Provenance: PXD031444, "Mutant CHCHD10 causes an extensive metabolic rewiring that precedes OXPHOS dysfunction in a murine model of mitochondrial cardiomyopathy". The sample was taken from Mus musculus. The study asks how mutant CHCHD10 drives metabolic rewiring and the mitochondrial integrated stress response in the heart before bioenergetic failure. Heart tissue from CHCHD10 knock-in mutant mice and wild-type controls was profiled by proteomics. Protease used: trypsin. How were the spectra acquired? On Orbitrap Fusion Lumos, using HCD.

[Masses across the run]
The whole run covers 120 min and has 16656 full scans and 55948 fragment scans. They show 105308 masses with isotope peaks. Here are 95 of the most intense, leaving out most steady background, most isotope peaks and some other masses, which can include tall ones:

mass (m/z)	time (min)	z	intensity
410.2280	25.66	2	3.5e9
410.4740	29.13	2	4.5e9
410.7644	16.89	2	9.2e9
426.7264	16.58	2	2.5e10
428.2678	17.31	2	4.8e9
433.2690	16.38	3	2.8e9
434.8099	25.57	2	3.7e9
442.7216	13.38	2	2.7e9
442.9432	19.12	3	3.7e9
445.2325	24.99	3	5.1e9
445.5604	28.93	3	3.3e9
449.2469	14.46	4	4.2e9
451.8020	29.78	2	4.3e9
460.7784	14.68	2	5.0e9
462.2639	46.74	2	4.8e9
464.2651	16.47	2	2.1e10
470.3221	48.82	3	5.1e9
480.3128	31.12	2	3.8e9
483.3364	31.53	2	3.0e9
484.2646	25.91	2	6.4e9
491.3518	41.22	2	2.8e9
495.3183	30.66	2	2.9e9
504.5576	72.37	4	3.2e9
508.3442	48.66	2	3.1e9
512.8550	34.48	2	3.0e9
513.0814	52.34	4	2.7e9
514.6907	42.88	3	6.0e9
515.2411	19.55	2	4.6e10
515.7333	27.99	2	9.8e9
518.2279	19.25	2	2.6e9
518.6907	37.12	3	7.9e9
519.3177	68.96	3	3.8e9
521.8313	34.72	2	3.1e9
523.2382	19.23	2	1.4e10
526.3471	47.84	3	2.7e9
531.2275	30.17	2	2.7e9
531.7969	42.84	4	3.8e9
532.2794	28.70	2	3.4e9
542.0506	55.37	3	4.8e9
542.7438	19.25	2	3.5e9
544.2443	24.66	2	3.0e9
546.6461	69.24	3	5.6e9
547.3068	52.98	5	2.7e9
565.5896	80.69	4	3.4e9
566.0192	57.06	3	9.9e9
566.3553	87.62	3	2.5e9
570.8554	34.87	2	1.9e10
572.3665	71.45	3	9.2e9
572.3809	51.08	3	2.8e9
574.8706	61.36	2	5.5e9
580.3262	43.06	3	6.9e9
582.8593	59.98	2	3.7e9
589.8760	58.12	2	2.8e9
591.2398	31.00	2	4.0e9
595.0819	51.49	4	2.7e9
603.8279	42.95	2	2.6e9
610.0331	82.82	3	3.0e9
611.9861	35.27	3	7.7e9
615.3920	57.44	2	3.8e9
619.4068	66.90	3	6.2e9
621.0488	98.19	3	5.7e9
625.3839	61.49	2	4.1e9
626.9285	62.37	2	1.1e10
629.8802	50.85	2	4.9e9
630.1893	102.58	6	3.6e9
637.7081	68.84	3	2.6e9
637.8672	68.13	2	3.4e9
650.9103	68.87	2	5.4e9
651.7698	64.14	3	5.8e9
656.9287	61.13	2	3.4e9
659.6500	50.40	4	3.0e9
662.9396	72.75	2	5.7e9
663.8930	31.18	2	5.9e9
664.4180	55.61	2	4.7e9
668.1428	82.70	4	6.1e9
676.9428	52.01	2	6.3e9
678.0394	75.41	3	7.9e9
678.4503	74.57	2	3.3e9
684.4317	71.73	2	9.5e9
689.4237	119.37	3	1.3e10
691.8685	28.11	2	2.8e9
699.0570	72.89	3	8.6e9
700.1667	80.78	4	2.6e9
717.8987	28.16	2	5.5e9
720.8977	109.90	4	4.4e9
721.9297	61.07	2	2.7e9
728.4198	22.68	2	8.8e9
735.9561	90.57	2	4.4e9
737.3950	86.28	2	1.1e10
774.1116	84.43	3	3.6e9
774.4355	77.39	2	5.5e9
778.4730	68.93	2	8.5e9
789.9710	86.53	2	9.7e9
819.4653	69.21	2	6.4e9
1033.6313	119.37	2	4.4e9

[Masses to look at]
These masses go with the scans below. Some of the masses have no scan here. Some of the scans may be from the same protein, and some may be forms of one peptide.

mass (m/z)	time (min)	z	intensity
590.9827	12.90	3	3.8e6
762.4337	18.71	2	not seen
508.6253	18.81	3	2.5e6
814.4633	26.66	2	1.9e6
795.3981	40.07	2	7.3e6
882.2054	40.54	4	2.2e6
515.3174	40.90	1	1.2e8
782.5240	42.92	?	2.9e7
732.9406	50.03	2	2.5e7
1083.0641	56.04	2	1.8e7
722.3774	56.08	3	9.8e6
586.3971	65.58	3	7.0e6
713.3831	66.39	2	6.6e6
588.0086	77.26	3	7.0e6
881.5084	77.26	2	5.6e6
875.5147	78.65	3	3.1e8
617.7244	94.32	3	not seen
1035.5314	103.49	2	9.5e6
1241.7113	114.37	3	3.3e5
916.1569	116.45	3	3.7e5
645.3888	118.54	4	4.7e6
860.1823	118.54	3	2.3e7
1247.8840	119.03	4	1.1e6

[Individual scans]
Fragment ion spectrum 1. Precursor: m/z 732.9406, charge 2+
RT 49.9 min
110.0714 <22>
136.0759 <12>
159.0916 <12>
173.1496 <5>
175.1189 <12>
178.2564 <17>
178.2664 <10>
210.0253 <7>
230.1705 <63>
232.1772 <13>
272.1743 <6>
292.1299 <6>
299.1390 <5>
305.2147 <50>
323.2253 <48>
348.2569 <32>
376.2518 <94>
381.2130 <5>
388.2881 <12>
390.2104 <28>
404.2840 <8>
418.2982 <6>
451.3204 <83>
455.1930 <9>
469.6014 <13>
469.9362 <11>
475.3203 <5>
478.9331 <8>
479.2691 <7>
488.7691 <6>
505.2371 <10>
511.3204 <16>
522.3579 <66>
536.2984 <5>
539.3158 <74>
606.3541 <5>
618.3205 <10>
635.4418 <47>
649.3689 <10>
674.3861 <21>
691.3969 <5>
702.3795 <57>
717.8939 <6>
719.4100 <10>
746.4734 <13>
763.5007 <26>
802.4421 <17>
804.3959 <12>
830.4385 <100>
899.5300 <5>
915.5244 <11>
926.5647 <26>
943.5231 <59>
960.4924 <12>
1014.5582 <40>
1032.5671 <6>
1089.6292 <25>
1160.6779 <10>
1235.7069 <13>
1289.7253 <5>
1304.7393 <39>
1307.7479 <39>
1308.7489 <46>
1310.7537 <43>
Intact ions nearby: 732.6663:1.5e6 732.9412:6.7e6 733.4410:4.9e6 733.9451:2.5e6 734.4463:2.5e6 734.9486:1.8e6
Best hit: (+304.21)-AYYQLAK(+304.21) (0.99)
Source protein: DnaJ homolog subfamily A member 3, mitochondrial (Dnaja3, Q99M87)
Annotation:
| m/z | ion |
|---|---|
| 136.0759 | imm Y |
| 292.1299 | int(YQ) |
| 305.2147 | tag ion |
| 348.2569 | a1 |
| 376.2518 | b1 |
| 451.3204 | y1 |
| 455.1930 | int(YYQ) |
| 511.3204 | a2 |
| 522.3579 | y2 |
| 539.3158 | b2 |
| 635.4418 | y3 |
| 674.3861 | a3 |
| 702.3795 | b3 |
| 746.4734 | y4-NH3 |
| 763.5007 | y4 |
| 802.4421 | a4 |
| 830.4385 | b4 |
| 915.5244 | a5 |
| 926.5647 | y5 |
| 943.5231 | b5 |
| 1014.5582 | b6 |
| 1089.6292 | y6 |

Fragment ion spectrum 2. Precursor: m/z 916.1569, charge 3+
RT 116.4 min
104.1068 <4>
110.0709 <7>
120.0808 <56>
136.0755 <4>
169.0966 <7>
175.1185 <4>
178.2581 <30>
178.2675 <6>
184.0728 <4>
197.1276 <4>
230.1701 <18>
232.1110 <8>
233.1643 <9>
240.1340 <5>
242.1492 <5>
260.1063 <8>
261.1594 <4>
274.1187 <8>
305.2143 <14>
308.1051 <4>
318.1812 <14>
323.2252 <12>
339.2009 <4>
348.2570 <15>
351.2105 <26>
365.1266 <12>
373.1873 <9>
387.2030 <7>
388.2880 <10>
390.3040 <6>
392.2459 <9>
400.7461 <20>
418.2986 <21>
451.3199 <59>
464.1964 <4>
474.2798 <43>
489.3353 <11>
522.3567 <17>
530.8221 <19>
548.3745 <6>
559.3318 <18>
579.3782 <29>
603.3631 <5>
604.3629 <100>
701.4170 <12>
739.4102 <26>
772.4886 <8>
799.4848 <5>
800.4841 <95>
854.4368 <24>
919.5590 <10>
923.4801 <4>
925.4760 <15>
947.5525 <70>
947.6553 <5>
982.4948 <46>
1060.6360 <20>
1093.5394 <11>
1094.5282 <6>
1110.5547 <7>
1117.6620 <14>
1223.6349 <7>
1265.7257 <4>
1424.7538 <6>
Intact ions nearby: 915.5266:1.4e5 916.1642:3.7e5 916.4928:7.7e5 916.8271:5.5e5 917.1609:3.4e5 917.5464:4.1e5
Best hit: (+304.21)-LADPVFIGFC(+57.02)VLQGADC(+57.02)GAK(+304.21) (0.99)
Source protein: UDP-N-acetylhexosamine pyrophosphorylase-like protein 1 (Uap1l1, Q3TW96)
Annotation:
| m/z | ion |
|---|---|
| 120.0808 | imm F |
| 197.1276 | int(PV) |
| 232.1110 | int(C(+57.02)V-CO) |
| 233.1643 | int(FI-CO) |
| 242.1492 | int(LQ) |
| 260.1063 | int(C(+57.02)V) |
| 261.1594 | int(FI) |
| 305.2143 | tag ion |
| 308.1051 | int(FC(+57.02)) |
| 318.1812 | int(FIG) |
| 365.1266 | int(GFC(+57.02)) |
| 390.3040 | a1 |
| 418.2986 | b1 |
| 451.3199 | y1 |
| 464.1964 | int(GFC(+57.02)V) |
| 489.3353 | b2 |
| 522.3567 | y2 |
| 579.3782 | y3 |
| 604.3629 | b3 |
| 701.4170 | b4 |
| 739.4102 | y4 |
| 772.4886 | a5 |
| 800.4841 | b5 |
| 854.4368 | y5 |
| 919.5590 | a6 |
| 925.4760 | y6 |
| 947.5525 | b6 |
| 982.4948 | y7 |
| 1060.6360 | b7 |
| 1110.5547 | y8 |
| 1117.6620 | b8 |
| 1223.6349 | y9 |
| 1424.7538 | b10 |

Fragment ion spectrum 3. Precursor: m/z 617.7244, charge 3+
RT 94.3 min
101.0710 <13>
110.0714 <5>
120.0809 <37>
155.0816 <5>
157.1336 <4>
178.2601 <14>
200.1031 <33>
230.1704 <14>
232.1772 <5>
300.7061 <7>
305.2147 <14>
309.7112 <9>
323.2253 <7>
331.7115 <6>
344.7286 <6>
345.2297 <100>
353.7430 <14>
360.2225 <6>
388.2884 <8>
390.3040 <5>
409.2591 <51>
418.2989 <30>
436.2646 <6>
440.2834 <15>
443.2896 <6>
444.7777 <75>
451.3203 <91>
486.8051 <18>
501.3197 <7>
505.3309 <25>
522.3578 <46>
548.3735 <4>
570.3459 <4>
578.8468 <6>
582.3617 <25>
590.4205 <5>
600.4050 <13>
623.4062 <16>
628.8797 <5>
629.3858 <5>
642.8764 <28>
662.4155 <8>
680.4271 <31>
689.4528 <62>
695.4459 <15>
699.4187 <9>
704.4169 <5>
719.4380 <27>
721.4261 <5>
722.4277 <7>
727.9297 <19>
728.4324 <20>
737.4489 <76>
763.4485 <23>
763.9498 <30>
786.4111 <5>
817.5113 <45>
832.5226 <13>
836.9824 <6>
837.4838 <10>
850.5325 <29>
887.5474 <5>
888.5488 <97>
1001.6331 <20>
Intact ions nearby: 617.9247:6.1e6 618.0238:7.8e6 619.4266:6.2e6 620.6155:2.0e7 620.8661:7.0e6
Best hit: (+304.21)-ISIAQAILGGTAK(+304.21) (0.99)
Source protein: DnaJ homolog subfamily A member 3, mitochondrial (Dnaja3, Q99M87)
Annotation:
| m/z | ion |
|---|---|
| 101.0710 | imm Q |
| 200.1031 | int(AQ) |
| 305.2147 | tag ion |
| 331.7115 | y4-H2O(2+) |
| 360.2225 | y5-H2O(2+) |
| 390.3040 | a1 |
| 418.2989 | b1 |
| 451.3203 | y1 |
| 505.3309 | b2 |
| 522.3578 | y2 |
| 590.4205 | a3 |
| 600.4050 | b3-H2O |
| 623.4062 | y3 |
| 662.4155 | y4-H2O |
| 680.4271 | y4 |
| 689.4528 | b4 |
| 719.4380 | y5-H2O |
| 737.4489 | y5 |
| 817.5113 | b5 |
| 832.5226 | y6-H2O |
| 850.5325 | y6 |
| 888.5488 | b6 |
| 1001.6331 | b7 |

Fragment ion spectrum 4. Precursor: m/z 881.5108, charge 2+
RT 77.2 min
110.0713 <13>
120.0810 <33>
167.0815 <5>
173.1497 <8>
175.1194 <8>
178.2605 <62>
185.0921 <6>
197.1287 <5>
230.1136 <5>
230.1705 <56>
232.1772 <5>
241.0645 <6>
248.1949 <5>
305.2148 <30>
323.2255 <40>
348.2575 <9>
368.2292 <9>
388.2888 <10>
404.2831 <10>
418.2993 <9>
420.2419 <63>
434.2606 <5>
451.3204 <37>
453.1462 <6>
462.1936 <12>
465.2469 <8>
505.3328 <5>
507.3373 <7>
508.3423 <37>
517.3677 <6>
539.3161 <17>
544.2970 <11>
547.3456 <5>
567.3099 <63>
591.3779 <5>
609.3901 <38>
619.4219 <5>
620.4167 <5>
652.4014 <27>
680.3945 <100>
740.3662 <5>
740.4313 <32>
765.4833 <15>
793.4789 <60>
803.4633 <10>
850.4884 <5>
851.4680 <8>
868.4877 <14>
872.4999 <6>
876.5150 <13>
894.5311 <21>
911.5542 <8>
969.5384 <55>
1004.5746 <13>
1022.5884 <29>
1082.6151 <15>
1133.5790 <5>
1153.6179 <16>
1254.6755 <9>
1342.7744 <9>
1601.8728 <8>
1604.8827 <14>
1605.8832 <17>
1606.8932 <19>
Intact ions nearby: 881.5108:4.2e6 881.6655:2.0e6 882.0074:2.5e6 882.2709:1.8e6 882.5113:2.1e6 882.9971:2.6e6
Best hit: (+304.21)-DFLITQMTGK(+304.21) (0.99)
Source protein: Large ribosomal subunit protein mL44 (Mrpl44, Q9CY73)
Annotation:
| m/z | ion |
|---|---|
| 120.0810 | imm F |
| 230.1136 | int(TQ) |
| 305.2148 | tag ion |
| 420.2419 | b1 |
| 451.3204 | y1 |
| 508.3423 | y2 |
| 539.3161 | a2 |
| 567.3099 | b2 |
| 591.3779 | y3-H2O |
| 609.3901 | y3 |
| 652.4014 | a3 |
| 680.3945 | b3 |
| 740.4313 | y4 |
| 765.4833 | a4 |
| 793.4789 | b4 |
| 851.4680 | y5-NH3 |
| 868.4877 | y5 |
| 872.4999 | parent-H2O(2+) |
| 876.5150 | b5-H2O |
| 894.5311 | b5 |
| 969.5384 | y6 |
| 1004.5746 | b6-H2O |
| 1022.5884 | b6 |
| 1082.6151 | y7 |
| 1153.6179 | b7 |
| 1254.6755 | b8 |
| 1342.7744 | y9 |

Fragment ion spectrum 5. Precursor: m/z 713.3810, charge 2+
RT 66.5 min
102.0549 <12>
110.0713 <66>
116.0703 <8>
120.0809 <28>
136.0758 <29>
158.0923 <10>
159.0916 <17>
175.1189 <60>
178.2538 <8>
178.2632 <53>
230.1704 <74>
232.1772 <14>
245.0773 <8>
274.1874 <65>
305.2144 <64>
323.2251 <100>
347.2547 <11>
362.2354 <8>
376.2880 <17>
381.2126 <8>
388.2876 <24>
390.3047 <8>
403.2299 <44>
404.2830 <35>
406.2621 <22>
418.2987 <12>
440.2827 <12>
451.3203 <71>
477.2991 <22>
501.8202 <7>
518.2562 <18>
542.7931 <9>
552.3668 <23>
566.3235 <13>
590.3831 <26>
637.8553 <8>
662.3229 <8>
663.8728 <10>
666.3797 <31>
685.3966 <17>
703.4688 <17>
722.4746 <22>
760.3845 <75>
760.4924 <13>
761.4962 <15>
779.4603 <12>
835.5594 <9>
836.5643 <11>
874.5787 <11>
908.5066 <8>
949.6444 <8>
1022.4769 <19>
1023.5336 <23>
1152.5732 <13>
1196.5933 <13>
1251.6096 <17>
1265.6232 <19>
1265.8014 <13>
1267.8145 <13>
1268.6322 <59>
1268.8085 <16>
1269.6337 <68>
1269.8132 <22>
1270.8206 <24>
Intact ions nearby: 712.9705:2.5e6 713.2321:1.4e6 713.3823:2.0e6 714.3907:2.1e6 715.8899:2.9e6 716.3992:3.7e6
Best hit: (+304.21)-VFDLEDEVR (0.99)
Source protein: WD repeat-containing protein 18 (Wdr18, Q4VBE8)
Annotation:
| m/z | ion |
|---|---|
| 102.0549 | imm E |
| 120.0809 | imm F |
| 158.0923 | y1-NH3 |
| 175.1189 | y1 |
| 274.1874 | y2 |
| 305.2144 | tag ion |
| 376.2880 | a1 |
| 403.2299 | y3 |
| 404.2830 | b1 |
| 518.2562 | y4 |
| 666.3797 | b3 |
| 760.3845 | y6 |
| 779.4603 | b4 |
| 908.5066 | b5 |
| 1022.4769 | y8 |
| 1023.5336 | b6 |
| 1152.5732 | b7 |

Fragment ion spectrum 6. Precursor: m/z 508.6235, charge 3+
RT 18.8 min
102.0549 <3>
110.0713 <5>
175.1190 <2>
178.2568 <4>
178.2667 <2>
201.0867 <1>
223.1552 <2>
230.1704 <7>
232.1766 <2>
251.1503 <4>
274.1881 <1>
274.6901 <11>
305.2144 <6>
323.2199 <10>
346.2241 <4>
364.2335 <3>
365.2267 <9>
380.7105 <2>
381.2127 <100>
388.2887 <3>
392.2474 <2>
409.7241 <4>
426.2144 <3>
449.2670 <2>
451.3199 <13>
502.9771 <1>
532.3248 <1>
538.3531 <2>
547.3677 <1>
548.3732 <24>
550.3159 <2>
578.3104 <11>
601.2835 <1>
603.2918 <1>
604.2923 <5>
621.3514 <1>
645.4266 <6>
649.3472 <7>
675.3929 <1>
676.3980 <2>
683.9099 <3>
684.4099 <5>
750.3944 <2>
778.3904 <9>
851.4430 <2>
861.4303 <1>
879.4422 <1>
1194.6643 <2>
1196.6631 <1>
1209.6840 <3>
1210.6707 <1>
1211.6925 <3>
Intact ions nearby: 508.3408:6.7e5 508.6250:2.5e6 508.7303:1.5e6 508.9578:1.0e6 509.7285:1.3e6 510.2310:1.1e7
Best hit: (+304.21)-SGEAETPPK(+304.21) (0.99)
Source protein: BAG family molecular chaperone regulator 3 (Bag3, Q9JLV1)
Annotation:
| m/z | ion |
|---|---|
| 102.0549 | imm E |
| 274.6901 | y2(2+) |
| 305.2144 | tag ion |
| 323.2199 | y3(2+) |
| 365.2267 | y4-NH3(2+) |
| 392.2474 | b1 |
| 449.2670 | b2 |
| 451.3199 | y1 |
| 548.3732 | y2 |
| 550.3159 | a3 |
| 578.3104 | b3 |
| 621.3514 | a4 |
| 645.4266 | y3 |
| 649.3472 | b4 |
| 750.3944 | a5 |
| 778.3904 | b5 |
| 851.4430 | a6 |
| 861.4303 | b6-H2O |
| 879.4422 | b6 |

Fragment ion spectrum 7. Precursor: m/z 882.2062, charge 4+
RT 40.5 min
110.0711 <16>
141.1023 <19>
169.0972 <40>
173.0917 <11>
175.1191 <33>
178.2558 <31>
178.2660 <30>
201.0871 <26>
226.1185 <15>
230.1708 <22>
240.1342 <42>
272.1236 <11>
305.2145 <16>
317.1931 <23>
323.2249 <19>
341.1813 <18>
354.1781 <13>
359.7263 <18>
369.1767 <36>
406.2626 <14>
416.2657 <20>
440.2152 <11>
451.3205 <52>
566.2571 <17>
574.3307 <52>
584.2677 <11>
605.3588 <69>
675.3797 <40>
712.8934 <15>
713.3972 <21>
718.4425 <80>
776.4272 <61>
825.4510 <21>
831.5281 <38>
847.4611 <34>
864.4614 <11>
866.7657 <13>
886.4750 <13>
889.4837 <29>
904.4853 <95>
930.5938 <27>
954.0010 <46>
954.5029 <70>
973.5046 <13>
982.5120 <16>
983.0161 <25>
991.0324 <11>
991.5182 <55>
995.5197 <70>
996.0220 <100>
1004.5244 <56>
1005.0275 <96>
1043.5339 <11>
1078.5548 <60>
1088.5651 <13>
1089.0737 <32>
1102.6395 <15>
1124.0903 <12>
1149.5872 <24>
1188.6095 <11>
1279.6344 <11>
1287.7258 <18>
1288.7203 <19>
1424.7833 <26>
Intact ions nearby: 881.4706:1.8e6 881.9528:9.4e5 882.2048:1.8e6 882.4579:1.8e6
Best hit: (+304.21)-TAQIIVNNEHPQQETPAAEASSGATTGTVAAR as its M+1 isotope (0.99)
Source protein: EGF-containing fibulin-like extracellular matrix protein 1 (Efemp1, Q8BPB5)
Annotation:
| m/z | ion |
|---|---|
| 110.0711 | imm H |
| 141.1023 | int(PA-CO) |
| 169.0972 | int(PA) |
| 173.0917 | int(AT) |
| 175.1191 | y1 |
| 201.0871 | int(AE) |
| 226.1185 | int(PQ) |
| 240.1342 | int(PAA) |
| 272.1236 | int(AAE) |
| 305.2145 | tag ion |
| 317.1931 | y3 |
| 341.1813 | int(TPAA) |
| 354.1781 | int(PQQ) |
| 369.1767 | int(PAAE) |
| 406.2626 | b1 |
| 416.2657 | y4 |
| 440.2152 | int(PAAEA) |
| 574.3307 | y6 |
| 584.2677 | int(PQQET) |
| 605.3588 | b3 |
| 675.3797 | y7 |
| 712.8934 | b10(2+) |
| 713.3972 | b10(2+)+i |
| 718.4425 | b4 |
| 776.4272 | y8 |
| 825.4510 | b12(2+) |
| 831.5281 | b5 |
| 847.4611 | y9 |
| 886.4750 | y10-H2O |
| 889.4837 | b13(2+) |
| 904.4853 | y10 |
| 930.5938 | b6 |
| 954.0010 | b14(2+) |
| 954.5029 | b14(2+)+i |
| 973.5046 | y11-H2O |
| 991.5182 | y11 |
| 995.5197 | b15-H2O(2+) |
| 996.0220 | b15-H2O(2+)+i |
| 1004.5244 | b15(2+) |
| 1005.0275 | b15(2+)+i |
| 1078.5548 | y12 |
| 1088.5651 | b17(2+) |
| 1089.0737 | b17(2+)+i |
| 1124.0903 | b18(2+) |
| 1149.5872 | y13 |
| 1188.6095 | b19(2+) |
| 1287.7258 | b9 |
| 1288.7203 | b9+i |
| 1424.7833 | b10 |

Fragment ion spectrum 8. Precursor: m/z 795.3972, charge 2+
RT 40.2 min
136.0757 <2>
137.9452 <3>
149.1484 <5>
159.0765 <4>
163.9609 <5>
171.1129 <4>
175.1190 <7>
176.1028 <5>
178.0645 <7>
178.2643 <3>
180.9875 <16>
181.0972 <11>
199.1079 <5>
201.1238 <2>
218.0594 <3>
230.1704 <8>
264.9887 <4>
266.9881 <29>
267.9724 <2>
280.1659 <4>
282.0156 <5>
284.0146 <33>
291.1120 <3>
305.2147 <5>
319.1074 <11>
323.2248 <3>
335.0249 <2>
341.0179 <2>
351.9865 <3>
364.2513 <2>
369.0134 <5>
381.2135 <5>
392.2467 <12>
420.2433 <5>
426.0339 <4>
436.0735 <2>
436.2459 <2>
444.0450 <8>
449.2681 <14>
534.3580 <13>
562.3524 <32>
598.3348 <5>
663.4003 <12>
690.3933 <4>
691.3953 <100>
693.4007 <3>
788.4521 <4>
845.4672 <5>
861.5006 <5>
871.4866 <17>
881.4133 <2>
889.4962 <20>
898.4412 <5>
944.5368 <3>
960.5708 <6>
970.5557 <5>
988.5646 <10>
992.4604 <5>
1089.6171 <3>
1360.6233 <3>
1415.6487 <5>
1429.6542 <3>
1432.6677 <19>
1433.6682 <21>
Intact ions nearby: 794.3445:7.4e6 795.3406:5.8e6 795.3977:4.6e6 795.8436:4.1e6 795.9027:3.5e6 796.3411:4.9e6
Best hit: (+304.21)-SGNENGEFYLR (0.90)
Source protein: EGF-containing fibulin-like extracellular matrix protein 1 (Efemp1, Q8BPB5)
Annotation:
| m/z | ion |
|---|---|
| 136.0757 | imm Y |
| 175.1190 | y1 |
| 305.2147 | tag ion |
| 364.2513 | a1 |
| 392.2467 | b1 |
| 449.2681 | b2 |
| 598.3348 | y4 |
| 881.4133 | y7-NH3 |
| 898.4412 | y7 |
| 992.4604 | b7 |

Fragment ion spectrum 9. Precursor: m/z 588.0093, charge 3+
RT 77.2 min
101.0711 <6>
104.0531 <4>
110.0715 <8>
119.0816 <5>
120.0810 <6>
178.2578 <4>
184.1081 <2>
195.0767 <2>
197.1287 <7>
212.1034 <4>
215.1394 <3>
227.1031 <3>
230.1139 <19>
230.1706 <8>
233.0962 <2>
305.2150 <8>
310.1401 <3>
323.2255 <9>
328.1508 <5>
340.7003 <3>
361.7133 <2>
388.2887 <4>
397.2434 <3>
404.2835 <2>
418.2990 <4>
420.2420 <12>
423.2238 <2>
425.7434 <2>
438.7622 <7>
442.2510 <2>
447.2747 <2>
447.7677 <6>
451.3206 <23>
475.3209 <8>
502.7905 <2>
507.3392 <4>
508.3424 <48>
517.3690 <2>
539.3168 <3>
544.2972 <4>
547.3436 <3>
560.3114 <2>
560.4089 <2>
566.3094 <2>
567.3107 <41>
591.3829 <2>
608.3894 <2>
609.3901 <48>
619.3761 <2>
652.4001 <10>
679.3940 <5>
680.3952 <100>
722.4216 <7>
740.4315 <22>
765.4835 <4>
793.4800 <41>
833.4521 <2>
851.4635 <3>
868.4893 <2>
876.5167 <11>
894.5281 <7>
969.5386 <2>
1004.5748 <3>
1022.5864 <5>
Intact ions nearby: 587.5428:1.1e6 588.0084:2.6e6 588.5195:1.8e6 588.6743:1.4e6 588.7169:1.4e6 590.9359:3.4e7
The same neutral mass as scan 4, in a different charge state and at about the same time. Shared peaks include that scan's b5, b6, y1, y2, y3, y4, y5 and y6.
Best hit: (+304.21)-DFLITQMTGK(+304.21) (0.99)
Source protein: Large ribosomal subunit protein mL44 (Mrpl44, Q9CY73)
Annotation:
| m/z | ion |
|---|---|
| 101.0711 | imm Q |
| 104.0531 | imm M |
| 120.0810 | imm F |
| 197.1287 | int(IT-H2O) |
| 212.1034 | int(TQ-H2O) |
| 215.1394 | int(IT) |
| 230.1139 | int(TQ) |
| 233.0962 | int(MT) |
| 305.2150 | tag ion |
| 361.7133 | y4-H2O(2+) |
| 420.2420 | b1 |
| 425.7434 | y5-H2O(2+) |
| 451.3206 | y1 |
| 508.3424 | y2 |
| 539.3168 | a2 |
| 567.3107 | b2 |
| 591.3829 | y3-H2O |
| 609.3901 | y3 |
| 652.4001 | a3 |
| 680.3952 | b3 |
| 722.4216 | y4-H2O |
| 740.4315 | y4 |
| 765.4835 | a4 |
| 793.4800 | b4 |
| 851.4635 | y5-NH3 |
| 868.4893 | y5 |
| 876.5167 | b5-H2O |
| 894.5281 | b5 |
| 969.5386 | y6 |
| 1004.5748 | b6-H2O |
| 1022.5864 | b6 |

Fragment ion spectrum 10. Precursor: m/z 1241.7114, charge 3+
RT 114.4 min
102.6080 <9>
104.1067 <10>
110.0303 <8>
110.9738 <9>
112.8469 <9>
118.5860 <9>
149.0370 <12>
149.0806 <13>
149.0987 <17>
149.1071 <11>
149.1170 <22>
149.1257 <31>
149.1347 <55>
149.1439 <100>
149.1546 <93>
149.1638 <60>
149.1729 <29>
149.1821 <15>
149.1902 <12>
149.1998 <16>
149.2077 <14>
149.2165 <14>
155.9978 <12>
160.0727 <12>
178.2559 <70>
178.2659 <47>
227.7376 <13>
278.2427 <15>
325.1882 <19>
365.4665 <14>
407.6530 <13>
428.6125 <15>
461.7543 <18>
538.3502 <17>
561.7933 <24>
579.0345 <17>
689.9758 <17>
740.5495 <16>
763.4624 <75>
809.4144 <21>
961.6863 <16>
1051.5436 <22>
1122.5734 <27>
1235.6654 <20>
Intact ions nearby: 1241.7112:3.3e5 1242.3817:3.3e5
Best hit: (+304.21)-MSASQLEALC(+57.02)PQVINAALALAAK(+304.21)PQSK(+304.21) (0.60)
Source protein: Catenin alpha-1 (Ctnna1, P26231), if the peptide is right
Annotation:
| m/z | ion |
|---|---|
| 538.3502 | y2 |
| 763.4624 | y4 |
| 809.4144 | b5 |
| 1051.5436 | b7 |
| 1122.5734 | b8 |
| 1235.6654 | b9 |

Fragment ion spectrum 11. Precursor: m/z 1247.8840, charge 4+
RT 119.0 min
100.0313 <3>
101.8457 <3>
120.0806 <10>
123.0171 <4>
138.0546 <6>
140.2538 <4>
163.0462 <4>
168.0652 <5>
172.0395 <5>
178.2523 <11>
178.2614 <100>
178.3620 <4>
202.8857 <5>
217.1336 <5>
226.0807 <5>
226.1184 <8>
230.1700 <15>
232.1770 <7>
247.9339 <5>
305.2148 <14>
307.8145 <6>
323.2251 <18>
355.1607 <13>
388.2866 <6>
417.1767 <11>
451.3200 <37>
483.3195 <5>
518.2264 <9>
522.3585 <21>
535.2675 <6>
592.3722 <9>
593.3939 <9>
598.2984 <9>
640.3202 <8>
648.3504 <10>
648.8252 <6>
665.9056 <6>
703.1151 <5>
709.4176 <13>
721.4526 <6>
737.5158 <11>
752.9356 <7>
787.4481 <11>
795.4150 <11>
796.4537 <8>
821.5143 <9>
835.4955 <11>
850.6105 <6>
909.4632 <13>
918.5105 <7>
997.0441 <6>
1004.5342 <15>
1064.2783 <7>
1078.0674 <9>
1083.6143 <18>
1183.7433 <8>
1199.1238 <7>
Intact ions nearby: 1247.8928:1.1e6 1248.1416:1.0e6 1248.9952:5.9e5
Best hit: (+304.21)-K(+304.21)IFGEFSSSPFGDFQNVFDQPQEYIM(+15.99)ELTFNQAAK(+304.21) (0.99)
Source protein: DnaJ homolog subfamily A member 3, mitochondrial (Dnaja3, Q99M87)
Annotation:
| m/z | ion |
|---|---|
| 120.0806 | imm F |
| 305.2148 | tag ion |
| 355.1607 | int(PQE) |
| 417.1767 | int(PFGD) |
| 451.3200 | y1 |
| 518.2264 | int(PQEY) |
| 522.3585 | y2 |
| 592.3722 | b5(2+) |
| 593.3939 | y3 |
| 665.9056 | b6(2+) |
| 709.4176 | b7(2+) |
| 721.4526 | y4 |
| 737.5158 | b1 |
| 752.9356 | b8(2+) |
| 787.4481 | b9-H2O(2+) |
| 796.4537 | b9(2+) |
| 835.4955 | y5 |
| 850.6105 | b2 |
| 918.5105 | b11(2+) |
| 1004.5342 | b13(2+) |
| 1078.0674 | b14(2+) |
| 1083.6143 | y7 |
| 1183.7433 | b5 |
| 1199.1238 | b16(2+) |

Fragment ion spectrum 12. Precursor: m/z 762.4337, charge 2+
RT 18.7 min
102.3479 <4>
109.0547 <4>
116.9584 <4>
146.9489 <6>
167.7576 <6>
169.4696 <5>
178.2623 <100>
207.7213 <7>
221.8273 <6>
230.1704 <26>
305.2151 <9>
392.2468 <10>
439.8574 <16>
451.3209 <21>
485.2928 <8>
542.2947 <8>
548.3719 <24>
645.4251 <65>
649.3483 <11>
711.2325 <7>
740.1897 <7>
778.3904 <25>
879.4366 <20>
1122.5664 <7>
The same neutral mass as scan 6, at another charge and at about the same time. The peaks in common include that scan's b1, b4, b5, b6, y1, y2 and y3.
Best hit: (+304.21)-SGEAETPPK(+304.21) (0.99)
Source protein: BAG family molecular chaperone regulator 3 (Bag3, Q9JLV1)
Annotation:
| m/z | ion |
|---|---|
| 305.2151 | tag ion |
| 392.2468 | b1 |
| 451.3209 | y1 |
| 548.3719 | y2 |
| 645.4251 | y3 |
| 649.3483 | b4 |
| 778.3904 | b5 |
| 879.4366 | b6 |

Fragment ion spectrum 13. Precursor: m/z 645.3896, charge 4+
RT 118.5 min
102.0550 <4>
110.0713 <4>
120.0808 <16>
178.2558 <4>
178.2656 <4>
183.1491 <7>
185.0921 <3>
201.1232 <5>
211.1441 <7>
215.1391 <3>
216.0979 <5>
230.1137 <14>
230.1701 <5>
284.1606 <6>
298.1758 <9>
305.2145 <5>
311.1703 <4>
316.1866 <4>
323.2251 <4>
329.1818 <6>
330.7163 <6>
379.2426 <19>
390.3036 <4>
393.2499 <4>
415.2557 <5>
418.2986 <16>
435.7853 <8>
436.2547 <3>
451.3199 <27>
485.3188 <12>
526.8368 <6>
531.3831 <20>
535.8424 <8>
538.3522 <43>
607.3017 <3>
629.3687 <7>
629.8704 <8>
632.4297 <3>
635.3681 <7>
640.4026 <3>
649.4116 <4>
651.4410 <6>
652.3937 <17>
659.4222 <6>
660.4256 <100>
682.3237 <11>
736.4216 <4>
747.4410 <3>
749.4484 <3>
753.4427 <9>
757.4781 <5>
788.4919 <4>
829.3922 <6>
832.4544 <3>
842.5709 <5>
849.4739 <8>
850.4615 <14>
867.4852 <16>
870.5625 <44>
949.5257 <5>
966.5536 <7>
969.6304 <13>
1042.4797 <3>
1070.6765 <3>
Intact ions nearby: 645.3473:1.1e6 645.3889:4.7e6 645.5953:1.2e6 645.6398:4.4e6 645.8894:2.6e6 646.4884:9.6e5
Best hit: (+304.21)-LLEPLVTQVTTLVNTNSK(+304.21) (0.98)
Source protein: Catenin alpha-1 (Ctnna1, P26231)
Annotation:
| m/z | ion |
|---|---|
| 102.0550 | imm E |
| 183.1491 | int(PL-CO) |
| 201.1232 | int(VT) |
| 211.1441 | int(PL) |
| 215.1391 | int(TL) |
| 216.0979 | int(NT) |
| 230.1137 | int(TQ) |
| 298.1758 | int(TTL-H2O) |
| 305.2145 | tag ion |
| 311.1703 | int(VTQ-H2O) |
| 316.1866 | int(TTL) |
| 329.1818 | int(VTQ) |
| 390.3036 | a1 |
| 415.2557 | int(VTTL) |
| 418.2986 | b1 |
| 451.3199 | y1 |
| 531.3831 | b2 |
| 538.3522 | y2 |
| 632.4297 | a3 |
| 635.3681 | y3-NH3 |
| 652.3937 | y3 |
| 660.4256 | b3 |
| 736.4216 | y4-NH3 |
| 753.4427 | y4 |
| 757.4781 | b4 |
| 842.5709 | a5 |
| 849.4739 | y5-H2O |
| 850.4615 | y5-NH3 |
| 867.4852 | y5 |
| 870.5625 | b5 |
| 949.5257 | y6-NH3 |
| 966.5536 | y6 |
| 969.6304 | b6 |
| 1070.6765 | b7 |

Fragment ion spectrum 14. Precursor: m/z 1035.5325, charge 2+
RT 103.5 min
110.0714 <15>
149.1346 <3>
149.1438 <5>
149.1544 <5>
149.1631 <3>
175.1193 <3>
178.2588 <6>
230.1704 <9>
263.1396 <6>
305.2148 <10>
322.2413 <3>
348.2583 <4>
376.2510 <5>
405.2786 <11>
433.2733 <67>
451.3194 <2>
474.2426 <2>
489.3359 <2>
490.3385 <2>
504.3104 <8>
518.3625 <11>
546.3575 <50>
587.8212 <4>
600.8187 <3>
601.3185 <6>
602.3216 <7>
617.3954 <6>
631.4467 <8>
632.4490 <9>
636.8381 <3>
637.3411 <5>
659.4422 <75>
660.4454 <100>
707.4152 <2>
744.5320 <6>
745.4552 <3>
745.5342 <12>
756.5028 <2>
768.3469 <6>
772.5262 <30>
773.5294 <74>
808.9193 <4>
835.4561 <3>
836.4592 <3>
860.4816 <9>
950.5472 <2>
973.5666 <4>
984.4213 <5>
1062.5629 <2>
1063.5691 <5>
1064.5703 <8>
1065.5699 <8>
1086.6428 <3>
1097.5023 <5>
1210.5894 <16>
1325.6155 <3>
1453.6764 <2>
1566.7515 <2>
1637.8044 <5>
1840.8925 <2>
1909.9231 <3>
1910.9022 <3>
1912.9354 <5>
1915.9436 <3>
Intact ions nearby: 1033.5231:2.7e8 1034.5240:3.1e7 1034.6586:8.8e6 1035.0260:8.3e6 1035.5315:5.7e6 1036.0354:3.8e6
Best hit: (+304.21)-QALQDLLSEYMGNAGR (0.99)
Source protein: Catenin alpha-1 (Ctnna1, P26231)
Annotation:
| m/z | ion |
|---|---|
| 175.1193 | y1 |
| 305.2148 | tag ion |
| 405.2786 | a1 |
| 433.2733 | b1 |
| 474.2426 | y5 |
| 504.3104 | b2 |
| 617.3954 | b3 |
| 745.4552 | b4 |
| 768.3469 | y7 |
| 860.4816 | b5 |
| 973.5666 | b6 |
| 984.4213 | y9 |
| 1086.6428 | b7 |
| 1097.5023 | y10 |
| 1210.5894 | y11 |
| 1325.6155 | y12 |
| 1453.6764 | y13 |
| 1566.7515 | y14 |
| 1637.8044 | y15 |

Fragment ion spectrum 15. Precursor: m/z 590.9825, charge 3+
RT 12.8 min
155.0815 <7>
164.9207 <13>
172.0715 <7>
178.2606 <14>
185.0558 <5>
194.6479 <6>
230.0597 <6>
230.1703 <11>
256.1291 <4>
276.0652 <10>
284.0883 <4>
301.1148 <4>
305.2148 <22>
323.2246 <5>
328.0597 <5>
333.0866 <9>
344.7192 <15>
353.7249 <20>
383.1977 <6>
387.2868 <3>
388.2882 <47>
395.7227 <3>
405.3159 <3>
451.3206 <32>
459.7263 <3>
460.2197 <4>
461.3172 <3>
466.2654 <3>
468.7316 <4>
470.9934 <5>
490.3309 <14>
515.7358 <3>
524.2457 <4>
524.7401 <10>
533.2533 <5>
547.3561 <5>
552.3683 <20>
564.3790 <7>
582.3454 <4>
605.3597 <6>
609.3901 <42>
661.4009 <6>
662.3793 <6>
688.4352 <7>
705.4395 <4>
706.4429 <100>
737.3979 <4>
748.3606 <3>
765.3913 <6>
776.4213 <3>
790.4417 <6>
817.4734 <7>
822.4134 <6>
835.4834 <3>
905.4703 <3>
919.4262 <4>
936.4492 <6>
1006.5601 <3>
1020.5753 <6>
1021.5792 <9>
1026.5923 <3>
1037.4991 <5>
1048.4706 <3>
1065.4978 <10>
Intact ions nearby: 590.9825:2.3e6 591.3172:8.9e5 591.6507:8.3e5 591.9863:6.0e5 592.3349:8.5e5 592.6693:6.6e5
Best hit: C(+57.02)DGK(+304.21)GNEPGTK(+304.21) (0.99)
Source protein: DnaJ homolog subfamily A member 3, mitochondrial (Dnaja3, Q99M87)
Annotation:
| m/z | ion |
|---|---|
| 155.0815 | int(PG) |
| 172.0715 | int(GN) |
| 256.1291 | int(PGT) |
| 276.0652 | b2 |
| 301.1148 | int(GNE) |
| 305.2148 | tag ion |
| 333.0866 | b3 |
| 344.7192 | y4-H2O(2+) |
| 353.7249 | y4(2+) |
| 383.1977 | b4(2+) |
| 451.3206 | y1 |
| 459.7263 | b6-H2O(2+) |
| 460.2197 | b6-NH3(2+) |
| 466.2654 | y6-H2O(2+) |
| 468.7316 | b6(2+) |
| 490.3309 | int(GK(+304.21)) |
| 524.2457 | b7-H2O(2+) |
| 524.7401 | b7-NH3(2+) |
| 533.2533 | b7(2+) |
| 547.3561 | int(GK(+304.21)G) |
| 552.3683 | y2 |
| 605.3597 | int(DGK(+304.21)) |
| 609.3901 | y3 |
| 661.4009 | int(GK(+304.21)GN) |
| 662.3793 | int(DGK(+304.21)G) |
| 688.4352 | y4-H2O |
| 706.4429 | y4 |
| 737.3979 | a4 |
| 748.3606 | b4-NH3 |
| 765.3913 | b4 |
| 817.4734 | y5-H2O |
| 822.4134 | b5 |
| 835.4834 | y5 |
| 919.4262 | b6-NH3 |
| 936.4492 | b6 |
| 1037.4991 | a7 |
| 1048.4706 | b7-NH3 |
| 1065.4978 | b7 |

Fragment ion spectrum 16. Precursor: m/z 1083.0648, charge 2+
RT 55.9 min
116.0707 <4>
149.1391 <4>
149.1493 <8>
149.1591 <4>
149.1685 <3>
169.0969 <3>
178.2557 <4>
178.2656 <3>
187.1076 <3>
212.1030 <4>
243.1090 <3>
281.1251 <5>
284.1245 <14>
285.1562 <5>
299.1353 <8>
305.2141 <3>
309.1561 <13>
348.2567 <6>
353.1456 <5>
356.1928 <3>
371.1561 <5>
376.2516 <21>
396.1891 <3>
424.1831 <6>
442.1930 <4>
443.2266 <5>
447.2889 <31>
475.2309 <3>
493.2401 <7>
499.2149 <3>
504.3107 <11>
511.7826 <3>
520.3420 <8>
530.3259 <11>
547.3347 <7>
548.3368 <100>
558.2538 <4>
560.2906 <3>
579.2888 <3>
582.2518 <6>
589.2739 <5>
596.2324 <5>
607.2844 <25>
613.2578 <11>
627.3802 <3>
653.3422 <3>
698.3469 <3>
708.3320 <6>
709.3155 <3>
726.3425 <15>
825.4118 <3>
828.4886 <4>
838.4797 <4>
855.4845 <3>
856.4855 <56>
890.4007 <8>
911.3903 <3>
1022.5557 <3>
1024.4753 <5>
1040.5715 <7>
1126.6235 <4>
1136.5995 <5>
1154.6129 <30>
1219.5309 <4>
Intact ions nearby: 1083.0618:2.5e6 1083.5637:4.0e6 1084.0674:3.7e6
Best hit: (+304.21)-AATPPNPSNPADSAGNLVAP (0.90)
Source protein: BAG family molecular chaperone regulator 3 (Bag3, Q9JLV1)
Annotation:
| m/z | ion |
|---|---|
| 116.0707 | y1 |
| 169.0969 | y2-H2O |
| 187.1076 | y2 |
| 212.1030 | int(PN) |
| 243.1090 | int(AGN) |
| 281.1251 | int(NPS-H2O) |
| 284.1245 | int(PAD) |
| 285.1562 | int(GNL) |
| 299.1353 | int(NPS) |
| 305.2141 | tag ion |
| 309.1561 | int(PPN) |
| 348.2567 | a1 |
| 356.1928 | int(AGNL) |
| 371.1561 | int(PADS) |
| 376.2516 | b1 |
| 396.1891 | int(PNPS) |
| 442.1930 | int(PADSA) |
| 447.2889 | b2 |
| 493.2401 | int(PPNPS) |
| 499.2149 | int(PADSAG) |
| 520.3420 | a3 |
| 530.3259 | b3-H2O |
| 548.3368 | b3 |
| 582.2518 | int(PSNPAD) |
| 607.2844 | int(PPNPSN) |
| 627.3802 | b4-H2O |
| 825.4118 | y9-H2O |
| 828.4886 | a6 |
| 838.4797 | b6-H2O |
| 856.4855 | b6 |
| 1022.5557 | b8-H2O |
| 1040.5715 | b8 |
| 1126.6235 | a9 |
| 1136.5995 | b9-H2O |
| 1154.6129 | b9 |

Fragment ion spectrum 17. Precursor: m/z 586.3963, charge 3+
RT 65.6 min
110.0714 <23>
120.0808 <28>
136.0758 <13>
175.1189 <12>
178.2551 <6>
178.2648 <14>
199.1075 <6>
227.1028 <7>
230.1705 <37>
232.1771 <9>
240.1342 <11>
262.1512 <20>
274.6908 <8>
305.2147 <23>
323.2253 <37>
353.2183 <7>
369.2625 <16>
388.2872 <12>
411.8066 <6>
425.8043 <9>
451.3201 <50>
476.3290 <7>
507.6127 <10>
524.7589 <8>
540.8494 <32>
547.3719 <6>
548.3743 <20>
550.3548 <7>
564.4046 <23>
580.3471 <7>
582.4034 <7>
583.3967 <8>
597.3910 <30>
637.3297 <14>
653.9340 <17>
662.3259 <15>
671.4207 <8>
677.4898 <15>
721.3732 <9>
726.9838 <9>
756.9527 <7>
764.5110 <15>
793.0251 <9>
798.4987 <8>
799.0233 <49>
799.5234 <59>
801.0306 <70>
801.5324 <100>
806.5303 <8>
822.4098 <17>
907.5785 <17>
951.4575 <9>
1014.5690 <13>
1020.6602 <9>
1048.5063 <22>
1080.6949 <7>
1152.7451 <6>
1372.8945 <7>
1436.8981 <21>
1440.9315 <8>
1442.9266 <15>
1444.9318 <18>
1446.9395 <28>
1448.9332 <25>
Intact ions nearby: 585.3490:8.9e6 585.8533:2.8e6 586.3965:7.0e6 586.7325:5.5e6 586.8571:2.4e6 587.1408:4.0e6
Best hit: (+304.21)-LK(+304.21)TELLK(+304.21) (0.45); else (+304.21)-K(+304.21)TIELLK(+304.21) (0.30)
More than one sequence is compatible with the scan.
Source protein: Centriole and centriolar satellite protein OFD1 (Ofd1, Q80Z25), if the peptide is right
Annotation, taking the likeliest candidate:
| m/z | ion |
|---|---|
| 305.2147 | tag ion |
| 425.8043 | b2(2+) |
| 451.3201 | y1 |
| 476.3290 | b3(2+) |
| 540.8494 | b4(2+) |
| 564.4046 | y2 |
| 597.3910 | b5(2+) |
| 653.9340 | b6(2+) |
| 677.4898 | y3 |
| 806.5303 | y4 |
| 907.5785 | y5 |
| 1080.6949 | b4 |

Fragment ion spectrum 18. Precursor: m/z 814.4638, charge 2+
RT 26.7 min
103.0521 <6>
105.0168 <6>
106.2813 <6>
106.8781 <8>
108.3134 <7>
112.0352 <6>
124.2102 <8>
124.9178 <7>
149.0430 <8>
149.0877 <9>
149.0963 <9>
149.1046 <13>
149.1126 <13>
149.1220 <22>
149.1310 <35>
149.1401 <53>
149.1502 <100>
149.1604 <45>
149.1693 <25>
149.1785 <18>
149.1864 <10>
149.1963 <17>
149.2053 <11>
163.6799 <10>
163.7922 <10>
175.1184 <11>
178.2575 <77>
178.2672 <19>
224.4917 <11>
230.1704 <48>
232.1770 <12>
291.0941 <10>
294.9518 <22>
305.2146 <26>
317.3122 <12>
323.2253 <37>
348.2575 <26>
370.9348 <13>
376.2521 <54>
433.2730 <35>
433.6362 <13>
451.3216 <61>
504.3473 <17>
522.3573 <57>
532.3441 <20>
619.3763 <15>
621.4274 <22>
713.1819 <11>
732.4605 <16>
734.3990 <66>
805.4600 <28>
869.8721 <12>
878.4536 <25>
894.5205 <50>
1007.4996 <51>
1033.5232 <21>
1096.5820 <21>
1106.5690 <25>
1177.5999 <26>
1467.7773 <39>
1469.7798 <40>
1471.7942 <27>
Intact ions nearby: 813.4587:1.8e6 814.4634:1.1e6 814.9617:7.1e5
Best hit: (+304.21)-AGVSDGSEVAK(+304.21) (0.99)
Source protein: Adenosine 5'-monophosphoramidase HINT2 (Hint2, Q9D0S9)
Annotation:
| m/z | ion |
|---|---|
| 305.2146 | tag ion |
| 348.2575 | a1 |
| 376.2521 | b1 |
| 433.2730 | b2 |
| 451.3216 | y1 |
| 504.3473 | a3 |
| 522.3573 | y2 |
| 532.3441 | b3 |
| 619.3763 | b4 |
| 621.4274 | y3 |
| 732.4605 | y4-H2O |
| 734.3990 | b5 |
| 805.4600 | parent-H2O(2+) |
| 878.4536 | b7 |
| 894.5205 | y6 |
| 1007.4996 | b8 |
| 1096.5820 | y8 |
| 1106.5690 | b9 |
| 1177.5999 | b10 |

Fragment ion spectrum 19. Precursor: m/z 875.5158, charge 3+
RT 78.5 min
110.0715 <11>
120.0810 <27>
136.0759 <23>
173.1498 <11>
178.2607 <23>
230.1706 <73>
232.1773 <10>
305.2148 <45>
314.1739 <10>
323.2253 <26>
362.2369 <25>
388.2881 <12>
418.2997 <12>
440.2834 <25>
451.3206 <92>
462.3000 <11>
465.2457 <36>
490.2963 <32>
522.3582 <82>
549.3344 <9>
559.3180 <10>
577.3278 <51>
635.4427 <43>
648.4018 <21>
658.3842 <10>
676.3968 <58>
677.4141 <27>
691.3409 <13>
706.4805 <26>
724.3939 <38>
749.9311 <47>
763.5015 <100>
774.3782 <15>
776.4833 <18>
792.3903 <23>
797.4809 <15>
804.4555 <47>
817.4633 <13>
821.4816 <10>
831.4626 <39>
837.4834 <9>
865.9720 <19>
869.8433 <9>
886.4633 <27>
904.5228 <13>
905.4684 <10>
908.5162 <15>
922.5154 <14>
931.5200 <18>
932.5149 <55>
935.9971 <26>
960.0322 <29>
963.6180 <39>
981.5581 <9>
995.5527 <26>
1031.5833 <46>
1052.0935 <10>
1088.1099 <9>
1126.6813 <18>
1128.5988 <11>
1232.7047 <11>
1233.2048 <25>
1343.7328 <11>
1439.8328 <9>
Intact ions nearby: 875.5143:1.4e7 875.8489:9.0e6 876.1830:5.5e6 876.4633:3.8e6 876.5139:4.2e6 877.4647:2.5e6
Best hit: no confident match

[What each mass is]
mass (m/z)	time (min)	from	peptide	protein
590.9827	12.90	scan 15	C(+57.02)DGK(+304.21)GNEPGTK(+304.21)	Dnaja3
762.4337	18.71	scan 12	(+304.21)-SGEAETPPK(+304.21)	Bag3
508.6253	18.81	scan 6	(+304.21)-SGEAETPPK(+304.21)	Bag3
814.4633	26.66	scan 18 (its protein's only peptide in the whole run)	(+304.21)-AGVSDGSEVAK(+304.21)	Hint2 (rests on one peptide)
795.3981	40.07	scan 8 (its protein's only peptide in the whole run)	(+304.21)-SGNENGEFYLR	Efemp1 (rests on one peptide)
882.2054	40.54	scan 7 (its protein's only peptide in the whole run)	(+304.21)-TAQIIVNNEHPQQETPAAEASSGATTGTVAAR as its M+1 isotope	Efemp1 (rests on one peptide)
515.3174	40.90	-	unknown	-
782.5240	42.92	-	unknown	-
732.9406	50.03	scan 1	(+304.21)-AYYQLAK(+304.21)	Dnaja3
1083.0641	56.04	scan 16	(+304.21)-AATPPNPSNPADSAGNLVAP	Bag3
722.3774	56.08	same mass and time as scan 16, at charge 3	(+304.21)-AATPPNPSNPADSAGNLVAP	Bag3
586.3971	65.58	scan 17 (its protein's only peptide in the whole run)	(+304.21)-LK(+304.21)TELLK(+304.21) (only a guess)	Ofd1, if the peptide is right (rests on one peptide)
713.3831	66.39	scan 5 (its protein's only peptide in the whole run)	(+304.21)-VFDLEDEVR	Wdr18 (rests on one peptide)
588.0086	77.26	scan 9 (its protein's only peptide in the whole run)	(+304.21)-DFLITQMTGK(+304.21)	Mrpl44 (rests on one peptide)
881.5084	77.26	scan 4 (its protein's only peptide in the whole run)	(+304.21)-DFLITQMTGK(+304.21)	Mrpl44 (rests on one peptide)
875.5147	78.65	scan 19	unknown	-
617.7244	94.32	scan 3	(+304.21)-ISIAQAILGGTAK(+304.21)	Dnaja3
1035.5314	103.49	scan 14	(+304.21)-QALQDLLSEYMGNAGR	Ctnna1
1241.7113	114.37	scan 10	(+304.21)-MSASQLEALC(+57.02)PQVINAALALAAK(+304.21)PQSK(+304.21) (uncertain)	Ctnna1, if the peptide is right
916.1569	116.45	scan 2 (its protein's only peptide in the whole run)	(+304.21)-LADPVFIGFC(+57.02)VLQGADC(+57.02)GAK(+304.21)	Uap1l1 (rests on one peptide)
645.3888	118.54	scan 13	(+304.21)-LLEPLVTQVTTLVNTNSK(+304.21)	Ctnna1
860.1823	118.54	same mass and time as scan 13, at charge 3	(+304.21)-LLEPLVTQVTTLVNTNSK(+304.21)	Ctnna1
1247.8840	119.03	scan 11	(+304.21)-K(+304.21)IFGEFSSSPFGDFQNVFDQPQEYIM(+15.99)ELTFNQAAK(+304.21)	Dnaja3

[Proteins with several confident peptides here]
- Scans 1, 3, 11 and 15: 4 peptides of DnaJ homolog subfamily A member 3, mitochondrial (Dnaja3, Q99M87). These scans cover residues 112-118, 188-222, 239-249 and 352-364 of its 480 residues.
- Scans 6, 12 and 16: 2 peptides of BAG family molecular chaperone regulator 3 (Bag3, Q9JLV1). These scans cover residues 415-423 and 558-577 of its 577 residues.
- Scans 7 and 8: 2 peptides of EGF-containing fibulin-like extracellular matrix protein 1 (Efemp1, Q8BPB5). These scans cover residues 74-105 and 430-440 of its 493 residues.
- Scans 13 and 14: 2 peptides of Catenin alpha-1 (Ctnna1, P26231). These scans cover residues 28-45 and 342-357 of its 906 residues. Scan 10 may belong here too.